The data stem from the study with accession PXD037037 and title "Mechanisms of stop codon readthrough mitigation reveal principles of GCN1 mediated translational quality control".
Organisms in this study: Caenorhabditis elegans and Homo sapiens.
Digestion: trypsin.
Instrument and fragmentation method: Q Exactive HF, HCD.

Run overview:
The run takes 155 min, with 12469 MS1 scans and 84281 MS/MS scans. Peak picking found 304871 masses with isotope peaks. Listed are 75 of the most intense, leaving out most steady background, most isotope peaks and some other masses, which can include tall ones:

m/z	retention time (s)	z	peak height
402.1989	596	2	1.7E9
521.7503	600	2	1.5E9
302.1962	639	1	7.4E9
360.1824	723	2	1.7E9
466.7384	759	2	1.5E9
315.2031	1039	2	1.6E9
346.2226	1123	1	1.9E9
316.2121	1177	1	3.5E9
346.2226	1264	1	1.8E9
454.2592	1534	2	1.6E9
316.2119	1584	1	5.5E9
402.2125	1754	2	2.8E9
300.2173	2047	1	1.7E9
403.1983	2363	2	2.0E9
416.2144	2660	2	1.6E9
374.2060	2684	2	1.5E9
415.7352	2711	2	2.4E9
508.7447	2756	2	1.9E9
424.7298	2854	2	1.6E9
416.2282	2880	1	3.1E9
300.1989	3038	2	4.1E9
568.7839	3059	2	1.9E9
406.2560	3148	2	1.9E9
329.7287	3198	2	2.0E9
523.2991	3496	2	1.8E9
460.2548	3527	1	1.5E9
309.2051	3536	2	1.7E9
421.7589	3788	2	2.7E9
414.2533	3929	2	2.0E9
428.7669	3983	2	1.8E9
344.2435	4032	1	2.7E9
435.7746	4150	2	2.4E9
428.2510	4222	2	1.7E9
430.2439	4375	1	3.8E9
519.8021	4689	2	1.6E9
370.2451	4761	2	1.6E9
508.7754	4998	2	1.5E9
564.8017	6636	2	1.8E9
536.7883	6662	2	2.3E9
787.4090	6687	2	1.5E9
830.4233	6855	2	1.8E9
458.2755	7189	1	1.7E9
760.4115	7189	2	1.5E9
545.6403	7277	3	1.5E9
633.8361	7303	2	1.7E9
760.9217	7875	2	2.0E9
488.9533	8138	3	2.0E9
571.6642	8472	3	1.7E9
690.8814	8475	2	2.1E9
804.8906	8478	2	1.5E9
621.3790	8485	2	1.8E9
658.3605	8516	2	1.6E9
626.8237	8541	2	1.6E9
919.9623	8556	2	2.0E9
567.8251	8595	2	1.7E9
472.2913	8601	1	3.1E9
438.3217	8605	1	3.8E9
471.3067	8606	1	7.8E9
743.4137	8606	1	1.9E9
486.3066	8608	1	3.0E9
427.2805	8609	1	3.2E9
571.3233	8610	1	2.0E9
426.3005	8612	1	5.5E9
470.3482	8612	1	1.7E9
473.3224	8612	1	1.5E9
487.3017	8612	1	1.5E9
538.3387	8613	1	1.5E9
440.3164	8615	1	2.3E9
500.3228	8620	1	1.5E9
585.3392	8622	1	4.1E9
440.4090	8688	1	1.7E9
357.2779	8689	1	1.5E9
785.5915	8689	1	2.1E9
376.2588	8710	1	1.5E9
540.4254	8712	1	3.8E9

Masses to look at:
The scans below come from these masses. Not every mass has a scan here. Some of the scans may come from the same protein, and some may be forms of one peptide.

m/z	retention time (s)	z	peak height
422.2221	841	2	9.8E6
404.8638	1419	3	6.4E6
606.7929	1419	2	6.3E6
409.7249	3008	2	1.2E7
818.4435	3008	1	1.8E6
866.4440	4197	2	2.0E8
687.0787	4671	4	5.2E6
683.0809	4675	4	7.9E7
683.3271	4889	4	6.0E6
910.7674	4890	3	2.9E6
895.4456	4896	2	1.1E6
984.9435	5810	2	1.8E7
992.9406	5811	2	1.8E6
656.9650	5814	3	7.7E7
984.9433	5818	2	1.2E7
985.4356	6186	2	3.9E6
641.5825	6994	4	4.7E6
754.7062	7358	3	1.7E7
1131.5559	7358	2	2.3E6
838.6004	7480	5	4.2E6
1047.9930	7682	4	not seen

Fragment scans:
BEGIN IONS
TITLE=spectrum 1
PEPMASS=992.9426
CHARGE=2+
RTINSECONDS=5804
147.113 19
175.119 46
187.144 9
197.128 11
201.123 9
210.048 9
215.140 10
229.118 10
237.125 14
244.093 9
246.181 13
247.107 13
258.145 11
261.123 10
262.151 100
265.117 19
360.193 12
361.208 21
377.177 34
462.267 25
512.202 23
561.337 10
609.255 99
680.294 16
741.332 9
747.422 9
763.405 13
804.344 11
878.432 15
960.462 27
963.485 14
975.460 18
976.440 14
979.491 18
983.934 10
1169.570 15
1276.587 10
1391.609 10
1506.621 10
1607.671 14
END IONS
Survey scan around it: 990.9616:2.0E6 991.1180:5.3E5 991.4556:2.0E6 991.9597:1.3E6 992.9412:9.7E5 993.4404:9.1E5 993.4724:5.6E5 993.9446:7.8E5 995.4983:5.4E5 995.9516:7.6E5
Peak annotations: {"y1 +R": 175.12, "y4 +STV": 462.27, "y5 +V": 561.34, "y6 +W[+15.9949]": 763.41, "y7 +D": 878.43, "y8 +T": 979.49, "y10 +C[+57.0215]H": 1276.59, "y11 +D": 1391.61, "y12 +D": 1506.62, "y13 +T": 1607.67, "y13 2+": 804.34, "b2 +YT": 265.12, "b2-H2O": 247.11, "b3-H2O": 360.19, "a2": 237.13, "prec-H2O 2+": 983.93}
Leading candidate: YTITDDC[+57.0215]HTDW[+15.9949]VSTVR 0.75

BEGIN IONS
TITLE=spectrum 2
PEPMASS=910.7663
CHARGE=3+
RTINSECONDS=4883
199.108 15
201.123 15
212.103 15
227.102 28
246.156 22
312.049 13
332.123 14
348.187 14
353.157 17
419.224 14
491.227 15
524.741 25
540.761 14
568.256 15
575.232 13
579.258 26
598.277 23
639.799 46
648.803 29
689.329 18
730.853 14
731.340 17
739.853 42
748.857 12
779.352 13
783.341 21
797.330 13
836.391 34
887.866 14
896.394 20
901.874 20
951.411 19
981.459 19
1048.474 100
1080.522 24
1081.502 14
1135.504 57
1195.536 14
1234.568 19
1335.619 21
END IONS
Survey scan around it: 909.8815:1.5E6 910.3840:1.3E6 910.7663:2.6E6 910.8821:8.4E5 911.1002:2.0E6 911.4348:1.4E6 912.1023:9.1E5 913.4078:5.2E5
Peak annotations: {"y4": 348.19, "y5 +A": 419.22, "y6 +C[+57.0215]": 579.26, "y9 +GSL": 836.39, "y10 +D": 951.41, "y11 +P": 1048.47, "y11 2+": 524.74, "y12 +S": 1135.50, "y12 2+": 568.26, "y13 +V": 1234.57, "y14 +T": 1335.62, "b3 +TNH": 353.16, "b9": 981.46, "b9 2+": 491.23, "b10 +V": 1080.52, "b10 2+": 540.76, "b11 +N[+0.9840]": 1195.54, "b11 2+": 598.28, "b12 2+ +T": 648.80, "b14 2+ +VT": 748.86, "b12-H2O 2+": 639.80, "b13-H2O 2+": 689.33, "b14-H2O 2+": 739.85, "internal TV": 201.12}
Leading candidate: TNHIGHTGYVN[+0.9840]TVTVSPDGSLC[+57.0215]ASGGK 0.98

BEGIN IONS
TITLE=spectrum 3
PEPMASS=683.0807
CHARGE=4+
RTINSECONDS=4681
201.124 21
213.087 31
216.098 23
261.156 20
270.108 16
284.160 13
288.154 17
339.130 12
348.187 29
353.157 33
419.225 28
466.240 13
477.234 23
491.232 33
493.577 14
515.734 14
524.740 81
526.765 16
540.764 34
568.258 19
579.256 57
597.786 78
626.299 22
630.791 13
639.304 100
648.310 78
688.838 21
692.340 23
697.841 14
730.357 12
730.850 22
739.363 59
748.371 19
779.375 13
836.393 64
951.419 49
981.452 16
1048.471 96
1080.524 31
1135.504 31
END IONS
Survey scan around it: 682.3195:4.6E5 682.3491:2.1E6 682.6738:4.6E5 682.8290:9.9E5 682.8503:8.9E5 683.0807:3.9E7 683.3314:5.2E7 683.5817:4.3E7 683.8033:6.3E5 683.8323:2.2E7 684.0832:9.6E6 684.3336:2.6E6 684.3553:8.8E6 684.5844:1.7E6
Compared with scan 2, the neutral mass is about 0.98 Da lighter. Shared peaks include that scan's y5, y6, y9, y10, y11, y11 2+, y12 and y12 2+. Shifted by that mass, divided by the ion's charge: scan 2's b11 2+ to 597.79, b12 2+ to 648.31, b14 2+ to 748.37.
Peak annotations: {"y3 +GGK": 261.16, "y4 +S": 348.19, "y5 +A": 419.23, "y6 +C[+57.0215]": 579.26, "y7 +L": 692.34, "y8 +S": 779.38, "y9 +G": 836.39, "y10 +D": 951.42, "y11 +P": 1048.47, "y11 2+": 524.74, "y12 +S": 1135.50, "y12 2+": 568.26, "b2 +TN": 216.10, "b3 +H": 353.16, "b4 +I": 466.24, "b9": 981.45, "b9 2+": 491.23, "b10 +V": 1080.52, "b10 2+": 540.76, "b11 2+ +N": 597.79, "b12 2+ +T": 648.31, "b13 2+ +V": 697.84, "b14 2+ +T": 748.37, "y11-H2O 2+": 515.73, "b12-H2O 2+": 639.30, "b13-H2O 2+": 688.84, "b14-H2O 2+": 739.36, "internal TV": 201.12, "internal PD": 213.09, "internal PDG": 270.11, "internal VSP": 284.16, "internal TVS": 288.15}
Leading candidate: TNHIGHTGYVNTVTVSPDGSLC[+57.0215]ASGGK 0.99

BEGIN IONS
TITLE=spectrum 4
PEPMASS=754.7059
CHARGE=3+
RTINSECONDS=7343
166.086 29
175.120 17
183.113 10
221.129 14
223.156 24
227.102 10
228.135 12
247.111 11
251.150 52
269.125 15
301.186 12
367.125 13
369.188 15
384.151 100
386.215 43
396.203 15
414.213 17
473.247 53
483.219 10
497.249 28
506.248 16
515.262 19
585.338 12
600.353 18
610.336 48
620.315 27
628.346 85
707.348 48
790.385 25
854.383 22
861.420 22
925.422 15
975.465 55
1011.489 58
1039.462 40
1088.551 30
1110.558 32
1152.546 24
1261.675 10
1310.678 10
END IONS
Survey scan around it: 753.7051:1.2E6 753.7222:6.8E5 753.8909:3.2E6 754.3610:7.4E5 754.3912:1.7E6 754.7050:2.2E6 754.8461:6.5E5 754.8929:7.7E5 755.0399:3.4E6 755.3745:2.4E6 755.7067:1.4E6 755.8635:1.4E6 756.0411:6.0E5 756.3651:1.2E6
Peak annotations: {"y1 +R": 175.12, "y3 +PN": 386.22, "y4 +S": 473.25, "y5 +F": 620.32, "y6 +S": 707.35, "y7 +M[+15.9949]": 854.38, "y8 +A": 925.42, "y9 +N": 1039.46, "y10 +I": 1152.55, "b2 +HL": 251.15, "b3 +Y": 414.21, "b4 +T": 515.26, "b5 +L": 628.35, "b9": 1011.49, "b9 2+": 506.25, "b10 +V": 1110.56, "y3-NH3": 369.19, "y7-CH4SO": 790.39, "y8-CH4SO": 861.42, "y9-CH4SO": 975.47, "y10-CH4SO": 1088.55, "b3-H2O": 396.20, "b4-H2O": 497.25, "b5-H2O": 610.34, "a2": 223.16, "a5": 600.35, "internal IN": 228.14, "internal PGN": 269.13, "internal PGND": 384.15, "internal PGNDV": 483.22}
Leading candidate: HLYTLPGNDVINAM[+15.9949]SFSPNR 0.99

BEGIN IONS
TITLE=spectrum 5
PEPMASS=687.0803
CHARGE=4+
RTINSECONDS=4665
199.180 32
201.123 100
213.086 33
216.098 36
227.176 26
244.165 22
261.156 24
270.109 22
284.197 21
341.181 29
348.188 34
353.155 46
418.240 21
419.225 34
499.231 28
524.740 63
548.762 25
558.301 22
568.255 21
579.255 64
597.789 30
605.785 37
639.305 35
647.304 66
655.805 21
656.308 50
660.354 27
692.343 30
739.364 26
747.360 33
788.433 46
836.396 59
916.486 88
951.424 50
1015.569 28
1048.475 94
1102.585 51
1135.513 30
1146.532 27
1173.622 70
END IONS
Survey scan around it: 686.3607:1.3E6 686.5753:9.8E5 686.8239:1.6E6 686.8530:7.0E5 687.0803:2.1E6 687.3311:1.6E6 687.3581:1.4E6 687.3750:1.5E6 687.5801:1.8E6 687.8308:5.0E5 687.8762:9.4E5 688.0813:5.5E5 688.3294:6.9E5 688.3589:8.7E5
Compared with scan 3, the neutral mass is about 16.00 Da heavier. Recurring here: scan 3's y6, y7, y9, y10, y11, y11 2+, y12 and y12 2+. Moved by the same mass, divided by the ion's charge: scan 3's b9 2+ to 499.23, b10 2+ to 548.76, b11 2+ to 605.79, b12 2+ to 656.31.
Peak annotations: {"y3 +GGK": 261.16, "y4 +S": 348.19, "y5 +A": 419.23, "y6 +C[+57.0215]": 579.26, "y7 +L": 692.34, "y9 +GS": 836.40, "y10 +D": 951.42, "y11 +P": 1048.48, "y11 2+": 524.74, "y12 +S": 1135.51, "y12 2+": 568.26, "b2 +TN": 216.10, "b3 +H": 353.16, "b9 2+": 499.23, "b10 2+ +V": 548.76, "b11 2+ +N": 605.79, "b12 2+ +T": 656.31, "b12-H2O 2+": 647.30, "b14-H2O 2+": 747.36, "internal TV": 201.12, "internal PD": 213.09, "internal PDG": 270.11}
Leading candidate: TNHIGH[+15.9949]TGYVNTVTVSPDGSLC[+57.0215]ASGGK 0.65

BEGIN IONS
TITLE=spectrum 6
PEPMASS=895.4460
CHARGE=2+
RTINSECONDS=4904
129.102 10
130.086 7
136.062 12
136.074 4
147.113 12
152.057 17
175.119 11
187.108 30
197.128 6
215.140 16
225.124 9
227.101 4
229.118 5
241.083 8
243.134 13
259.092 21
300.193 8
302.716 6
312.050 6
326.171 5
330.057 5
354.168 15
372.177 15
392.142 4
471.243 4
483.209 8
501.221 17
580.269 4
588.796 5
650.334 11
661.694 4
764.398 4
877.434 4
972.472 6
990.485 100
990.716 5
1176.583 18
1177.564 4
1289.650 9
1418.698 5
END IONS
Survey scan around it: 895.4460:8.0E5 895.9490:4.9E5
Peak annotations: {"y1 +R": 175.12, "y6": 580.27, "y8 +IA": 764.40, "y10 +PE": 990.49, "y11 +K[+58.0055]": 1176.58, "y11 2+": 588.80, "y13 +EL": 1418.70, "b2 +EI": 243.13, "b3 +E": 372.18, "b4 +E": 501.22, "y10-H2O": 972.47, "b2-H2O": 225.12, "b3-H2O": 354.17, "b4-H2O": 483.21, "a2": 215.14, "internal PE": 227.10, "internal EE-H2O": 241.08, "internal EE": 259.09, "internal LK[+58.0055]": 300.19}
Leading candidate: EIEELK[+58.0055]PEIASSGSSR 0.75

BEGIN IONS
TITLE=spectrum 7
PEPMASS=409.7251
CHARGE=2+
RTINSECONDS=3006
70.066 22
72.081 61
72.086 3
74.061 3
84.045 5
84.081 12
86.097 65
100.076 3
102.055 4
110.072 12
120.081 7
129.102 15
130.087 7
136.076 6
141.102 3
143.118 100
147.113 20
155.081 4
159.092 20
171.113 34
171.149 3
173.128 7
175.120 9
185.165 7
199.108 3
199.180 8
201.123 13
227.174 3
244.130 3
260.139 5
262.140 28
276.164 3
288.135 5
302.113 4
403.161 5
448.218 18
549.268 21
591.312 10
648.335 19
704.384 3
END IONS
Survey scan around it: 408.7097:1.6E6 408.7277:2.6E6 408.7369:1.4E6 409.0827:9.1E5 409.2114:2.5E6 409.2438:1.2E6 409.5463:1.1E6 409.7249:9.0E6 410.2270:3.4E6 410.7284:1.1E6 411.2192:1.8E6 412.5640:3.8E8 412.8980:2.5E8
Peak annotations: {"y1 +K": 147.11, "y2 +D": 262.14, "y3 +W": 448.22, "y4 +T": 549.27, "y5 +V": 648.34, "b2 +AV": 171.11, "y1-H2O": 129.10, "y1-NH3": 130.09, "y2-H2O": 244.13, "a2": 143.12, "internal VT-CO": 173.13, "internal VT": 201.12, "internal TW-CO": 260.14, "internal TW": 288.14, "internal WD": 302.11, "internal TWD": 403.16, "Imm-V": 72.08, "Imm-T": 74.06, "Imm-K-NH3": 84.08, "Imm-W": 159.09}
Leading candidate: AVVTWDK 0.90

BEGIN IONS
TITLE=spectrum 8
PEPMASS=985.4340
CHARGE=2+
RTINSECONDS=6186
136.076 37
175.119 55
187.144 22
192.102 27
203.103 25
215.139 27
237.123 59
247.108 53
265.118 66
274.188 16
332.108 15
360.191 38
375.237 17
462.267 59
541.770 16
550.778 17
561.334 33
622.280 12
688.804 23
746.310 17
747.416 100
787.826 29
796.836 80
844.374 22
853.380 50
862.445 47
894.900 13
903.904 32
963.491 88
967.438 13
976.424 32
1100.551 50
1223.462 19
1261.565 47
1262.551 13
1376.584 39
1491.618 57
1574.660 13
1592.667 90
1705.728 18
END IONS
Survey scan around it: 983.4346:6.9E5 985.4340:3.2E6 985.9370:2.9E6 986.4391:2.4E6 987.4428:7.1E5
Peak annotations: no assignments
Leading candidate: no peptide assigned

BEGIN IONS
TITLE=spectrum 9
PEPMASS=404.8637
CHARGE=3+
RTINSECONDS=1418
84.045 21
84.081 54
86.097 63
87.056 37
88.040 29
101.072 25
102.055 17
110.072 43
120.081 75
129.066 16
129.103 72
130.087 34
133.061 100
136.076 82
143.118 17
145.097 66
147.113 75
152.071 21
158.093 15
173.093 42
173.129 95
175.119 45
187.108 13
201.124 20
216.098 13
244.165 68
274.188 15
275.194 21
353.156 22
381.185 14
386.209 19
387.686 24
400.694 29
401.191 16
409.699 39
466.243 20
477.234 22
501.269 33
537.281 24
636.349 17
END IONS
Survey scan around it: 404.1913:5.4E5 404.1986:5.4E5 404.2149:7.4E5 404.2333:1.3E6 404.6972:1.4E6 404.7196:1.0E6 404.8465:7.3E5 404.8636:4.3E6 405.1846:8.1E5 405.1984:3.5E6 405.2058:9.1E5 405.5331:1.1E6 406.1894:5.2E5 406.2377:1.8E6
Against scan 3, this peptide measures about 1516.72 Da lighter. The peaks in common include that scan's b2, b3 and b4.
Peak annotations: {"y1 +N": 133.06, "b2 +TN": 216.10, "b3 +H": 353.16, "b4 +I": 466.24, "b7 2+ +GHT": 381.19, "b8 2+ +G": 409.70, "b8-H2O 2+": 400.69, "b8-NH3 2+": 401.19, "Imm-L/I": 86.10, "Imm-N": 87.06, "Imm-H": 110.07, "Imm-Y": 136.08}
Leading candidate: TNHIGHTGYVN 0.99

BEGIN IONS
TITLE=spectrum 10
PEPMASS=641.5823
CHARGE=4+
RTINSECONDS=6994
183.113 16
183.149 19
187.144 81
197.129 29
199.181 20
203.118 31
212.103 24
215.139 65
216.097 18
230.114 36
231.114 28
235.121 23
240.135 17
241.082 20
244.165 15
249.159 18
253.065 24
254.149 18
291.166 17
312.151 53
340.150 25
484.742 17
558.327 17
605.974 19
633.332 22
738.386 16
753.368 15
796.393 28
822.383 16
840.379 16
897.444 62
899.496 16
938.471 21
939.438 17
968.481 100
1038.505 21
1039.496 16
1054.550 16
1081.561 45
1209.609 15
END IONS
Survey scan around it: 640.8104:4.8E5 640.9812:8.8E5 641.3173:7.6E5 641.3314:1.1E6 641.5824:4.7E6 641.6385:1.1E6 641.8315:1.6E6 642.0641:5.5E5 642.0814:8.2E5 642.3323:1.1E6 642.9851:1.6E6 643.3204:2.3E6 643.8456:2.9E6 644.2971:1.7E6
Peak annotations: {"y5": 633.33, "y6 +Y": 796.39, "y7 +T": 897.44, "y8 +A": 968.48, "y8 2+": 484.74, "y9 +I": 1081.56, "y10 +Q": 1209.61, "b2 +LT": 215.14, "b2-H2O": 197.13, "b3-H2O": 254.15, "a2": 187.14, "a3": 244.17, "internal TQ-H2O": 212.10, "internal TQ": 230.11}
Leading candidate: LTGTLEGHTGWVTQIATYTRNDK via the M+1 peak 0.90

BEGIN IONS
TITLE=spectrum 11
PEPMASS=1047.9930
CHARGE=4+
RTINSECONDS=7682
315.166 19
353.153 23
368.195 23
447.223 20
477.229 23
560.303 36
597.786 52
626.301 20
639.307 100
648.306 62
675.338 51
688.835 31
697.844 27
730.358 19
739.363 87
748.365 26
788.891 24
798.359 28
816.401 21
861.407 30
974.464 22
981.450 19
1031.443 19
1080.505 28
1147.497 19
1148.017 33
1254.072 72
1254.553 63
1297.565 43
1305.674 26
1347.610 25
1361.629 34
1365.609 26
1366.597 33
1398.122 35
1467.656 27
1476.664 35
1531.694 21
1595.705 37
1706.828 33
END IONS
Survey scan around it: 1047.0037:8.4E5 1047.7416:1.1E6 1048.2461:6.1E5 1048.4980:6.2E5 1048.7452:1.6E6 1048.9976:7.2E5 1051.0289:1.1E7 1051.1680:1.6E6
Peak annotations: {"y4": 447.22, "y5 +L": 560.30, "y6 +D": 675.34, "y7 +W": 861.41, "y22 2+": 1148.02, "y24 2+ +PD": 1254.07, "y25 2+ +S": 1297.57, "b3 +TNH": 353.15, "b9": 981.45, "b10 +V": 1080.51, "b11 2+ +N": 597.79, "b12 2+ +T": 648.31, "b13 2+ +V": 697.84, "b14 2+ +T": 748.37, "y3-H2O": 315.17, "y31-NH3 2+": 1595.71, "b12-H2O 2+": 639.31, "b13-H2O 2+": 688.84, "b14-H2O 2+": 739.36, "b15-H2O 2+": 788.89, "b27-NH3 2+": 1347.61}
Leading candidate: TNHIGHTGYVNTVTVSPDGSLC[+57.0215]ASGGKDGQ[+0.9840]AMLWDLNEGK via the M+1 peak 0.85 / TNHIGHTGYVNTVTVSPDGSLC[+57.0215]ASGGKDGQAMLWDLNEGK via the M+2 peak 0.05

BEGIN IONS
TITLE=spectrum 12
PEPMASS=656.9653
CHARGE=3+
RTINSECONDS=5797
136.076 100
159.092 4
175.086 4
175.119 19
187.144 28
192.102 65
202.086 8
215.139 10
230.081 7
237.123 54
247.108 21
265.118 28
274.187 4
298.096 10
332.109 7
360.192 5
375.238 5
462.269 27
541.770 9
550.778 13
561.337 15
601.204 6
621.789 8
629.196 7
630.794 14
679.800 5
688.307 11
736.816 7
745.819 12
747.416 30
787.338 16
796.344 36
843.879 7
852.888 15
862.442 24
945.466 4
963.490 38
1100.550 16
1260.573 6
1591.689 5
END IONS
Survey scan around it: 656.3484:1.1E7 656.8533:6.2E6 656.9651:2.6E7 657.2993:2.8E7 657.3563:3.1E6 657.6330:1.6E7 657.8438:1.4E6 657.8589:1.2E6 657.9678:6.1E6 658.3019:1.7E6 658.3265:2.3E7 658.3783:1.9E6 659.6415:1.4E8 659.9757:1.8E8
Peak annotations: {"y1 +R": 175.12, "y2 +V": 274.19, "y3 +T": 375.24, "y4 +S": 462.27, "y5 +V": 561.34, "y6 +W": 747.42, "y7 +D": 862.44, "y8 +T": 963.49, "y9 +H": 1100.55, "y9 2+": 550.78, "y10 +C[+57.0215]": 1260.57, "y10 2+": 630.79, "y11 2+ +D": 688.31, "y12 2+ +D": 745.82, "y13 +T": 1591.69, "y13 2+": 796.34, "y14 2+ +I": 852.89, "b2 +YT": 265.12, "y9-H2O 2+": 541.77, "y10-H2O 2+": 621.79, "y11-NH3 2+": 679.80, "y12-H2O 2+": 736.82, "y13-H2O 2+": 787.34, "y14-H2O 2+": 843.88, "b2-H2O": 247.11, "b3-H2O": 360.19, "a2": 237.12, "internal TI-CO": 187.14, "internal TI": 215.14, "internal C[+57.0215]H": 298.10, "internal TDD": 332.11, "Imm-Y": 136.08, "Imm-W": 159.09}
Leading candidate: YTITDDC[+57.0215]HTDWVSTVR 0.99

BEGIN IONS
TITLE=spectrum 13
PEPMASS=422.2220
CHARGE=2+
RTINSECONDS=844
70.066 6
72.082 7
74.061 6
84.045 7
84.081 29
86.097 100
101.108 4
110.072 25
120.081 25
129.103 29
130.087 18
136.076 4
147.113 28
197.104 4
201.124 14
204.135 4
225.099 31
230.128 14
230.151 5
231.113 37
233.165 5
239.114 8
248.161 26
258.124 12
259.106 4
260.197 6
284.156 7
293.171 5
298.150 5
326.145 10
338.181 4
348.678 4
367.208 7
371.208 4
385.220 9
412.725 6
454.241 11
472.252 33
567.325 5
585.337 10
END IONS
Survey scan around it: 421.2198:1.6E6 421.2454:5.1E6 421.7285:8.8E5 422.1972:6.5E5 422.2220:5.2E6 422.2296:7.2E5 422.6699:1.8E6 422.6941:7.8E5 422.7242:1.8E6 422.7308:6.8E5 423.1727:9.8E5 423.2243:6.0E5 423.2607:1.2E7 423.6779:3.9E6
Peak annotations: {"y1 +K": 147.11, "y2 +T": 248.16, "y3 +H": 385.22, "y4 +S": 472.25, "y5 +I": 585.34, "y5 2+": 293.17, "b2 +[-17.0265]-QF": 259.11, "y1-H2O": 129.10, "y1-NH3": 130.09, "y2-H2O": 230.15, "y3-H2O": 367.21, "y4-H2O": 454.24, "y5-H2O": 567.33, "a1": 84.05, "a2": 231.11, "internal SH-CO": 197.10, "internal IS": 201.12, "internal SH": 225.10, "internal HT": 239.11, "internal SHT": 326.15, "internal ISH": 338.18, "Imm-T": 74.06, "Imm-K-NH3": 84.08, "Imm-L/I": 86.10, "Imm-K": 101.11, "Imm-H": 110.07, "Imm-F": 120.08}
Leading candidate: [-17.0265]-QFISHTK 0.99

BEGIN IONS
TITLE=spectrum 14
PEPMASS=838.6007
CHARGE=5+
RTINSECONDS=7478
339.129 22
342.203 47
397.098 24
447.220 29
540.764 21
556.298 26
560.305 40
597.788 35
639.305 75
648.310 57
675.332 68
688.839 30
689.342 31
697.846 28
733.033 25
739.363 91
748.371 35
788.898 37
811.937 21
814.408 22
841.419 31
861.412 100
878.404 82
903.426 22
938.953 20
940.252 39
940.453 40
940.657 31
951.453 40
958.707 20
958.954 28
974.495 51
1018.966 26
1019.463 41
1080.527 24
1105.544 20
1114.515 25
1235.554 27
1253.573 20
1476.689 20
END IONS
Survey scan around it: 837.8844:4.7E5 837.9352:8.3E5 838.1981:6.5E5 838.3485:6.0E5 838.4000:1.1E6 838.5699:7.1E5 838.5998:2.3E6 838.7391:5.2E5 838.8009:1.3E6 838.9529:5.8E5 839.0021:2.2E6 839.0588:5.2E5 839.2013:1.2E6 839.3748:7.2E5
Peak annotations: {"y4": 447.22, "y5 +L": 560.31, "y6 +D": 675.33, "y7 +W": 861.41, "y8 +L": 974.50, "y9 +M": 1105.54, "y13": 1476.69, "y17 2+": 903.43, "y18 2+ +A": 938.95, "y19 2+ +C[+57.0215]": 1018.97, "y24 2+": 1253.57, "b10": 1080.53, "b10 2+": 540.76, "b11 2+ +N": 597.79, "b12 2+ +T": 648.31, "b13 2+ +V": 697.85, "b14 2+ +T": 748.37, "b16 2+ +VS": 841.42, "b12-H2O 2+": 639.31, "b13-H2O 2+": 688.84, "b14-H2O 2+": 739.36, "b15-H2O 2+": 788.90, "b13-H2O 2+ isotope": 689.34, "y19 2+ isotope": 1019.46}
Leading candidate: TNHIGHTGYVNTVTVSPDGSLC[+57.0215]ASGGKDGQAMLWDLNEGK via the M+2 peak 0.90

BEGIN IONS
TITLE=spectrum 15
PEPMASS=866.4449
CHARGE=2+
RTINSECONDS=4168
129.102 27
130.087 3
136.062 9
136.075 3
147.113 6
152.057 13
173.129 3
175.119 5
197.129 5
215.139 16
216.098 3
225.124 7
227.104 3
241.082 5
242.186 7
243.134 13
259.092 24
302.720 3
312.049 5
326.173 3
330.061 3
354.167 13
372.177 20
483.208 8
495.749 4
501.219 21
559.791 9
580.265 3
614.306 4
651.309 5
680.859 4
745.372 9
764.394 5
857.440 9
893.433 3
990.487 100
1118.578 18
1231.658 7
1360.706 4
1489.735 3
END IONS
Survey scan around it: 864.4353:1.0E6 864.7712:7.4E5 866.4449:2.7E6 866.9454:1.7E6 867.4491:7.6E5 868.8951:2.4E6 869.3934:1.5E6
Peak annotations: {"y1 +R": 175.12, "y6": 580.27, "y7 +A": 651.31, "y8 +I": 764.39, "y9 +E": 893.43, "y10 +P": 990.49, "y10 2+": 495.75, "y11 +K": 1118.58, "y11 2+": 559.79, "y12 +L": 1231.66, "y13 +E": 1360.71, "y13 2+": 680.86, "y14 +E": 1489.74, "y14 2+": 745.37, "b2 +EI": 243.13, "b3 +E": 372.18, "b4 +E": 501.22, "b5 +L": 614.31, "b2-H2O": 225.12, "b3-H2O": 354.17, "b4-H2O": 483.21, "a2": 215.14, "prec-H2O 2+": 857.44, "internal PE": 227.10, "internal EE-H2O": 241.08, "internal LK": 242.19, "internal EE": 259.09}
Leading candidate: EIEELKPEIASSGSSR 0.99

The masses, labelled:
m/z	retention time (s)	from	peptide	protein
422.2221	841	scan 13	[-17.0265]-QFISHTK	rack-1
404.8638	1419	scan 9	TNHIGHTGYVN	rack-1
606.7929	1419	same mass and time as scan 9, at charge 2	TNHIGHTGYVN	rack-1
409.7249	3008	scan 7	AVVTWDK	mrpl-28
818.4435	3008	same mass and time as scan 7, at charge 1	AVVTWDK	mrpl-28
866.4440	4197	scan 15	EIEELKPEIASSGSSR	rack-1
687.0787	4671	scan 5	TNHIGH[+15.9949]TGYVNTVTVSPDGSLC[+57.0215]ASGGK (uncertain)	rack-1, if the peptide is right
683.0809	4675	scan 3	TNHIGHTGYVNTVTVSPDGSLC[+57.0215]ASGGK	rack-1
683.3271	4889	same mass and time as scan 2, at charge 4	TNHIGHTGYVN[+0.9840]TVTVSPDGSLC[+57.0215]ASGGK	rack-1
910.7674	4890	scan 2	TNHIGHTGYVN[+0.9840]TVTVSPDGSLC[+57.0215]ASGGK	rack-1
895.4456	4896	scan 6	EIEELK[+58.0055]PEIASSGSSR (uncertain)	rack-1, if the peptide is right
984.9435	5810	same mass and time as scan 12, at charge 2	YTITDDC[+57.0215]HTDWVSTVR	rack-1
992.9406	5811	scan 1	YTITDDC[+57.0215]HTDW[+15.9949]VSTVR (uncertain)	rack-1, if the peptide is right
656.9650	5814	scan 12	YTITDDC[+57.0215]HTDWVSTVR	rack-1
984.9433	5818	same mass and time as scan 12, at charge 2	YTITDDC[+57.0215]HTDWVSTVR	rack-1
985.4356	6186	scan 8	unknown	-
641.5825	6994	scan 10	LTGTLEGHTGWVTQIATYTRNDK via the M+1 peak	rack-1
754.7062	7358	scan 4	HLYTLPGNDVINAM[+15.9949]SFSPNR	rack-1
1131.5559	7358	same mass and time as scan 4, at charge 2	HLYTLPGNDVINAM[+15.9949]SFSPNR	rack-1
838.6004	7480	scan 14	TNHIGHTGYVNTVTVSPDGSLC[+57.0215]ASGGKDGQAMLWDLNEGK via the M+2 peak	rack-1
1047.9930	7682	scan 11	TNHIGHTGYVNTVTVSPDGSLC[+57.0215]ASGGKDGQ[+0.9840]AMLWDLNEGK via the M+1 peak	rack-1

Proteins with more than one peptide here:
- Scans 2, 3, 4, 9, 10, 11, 12, 13, 14 and 15: 8 peptides of Small ribosomal subunit protein RACK1 (rack-1, Q21215). These scans cover residues 8-30, 106-112, 146-161, 192-251 and 272-287 of its 325 residues. Scans 1, 5 and 6 may belong here too.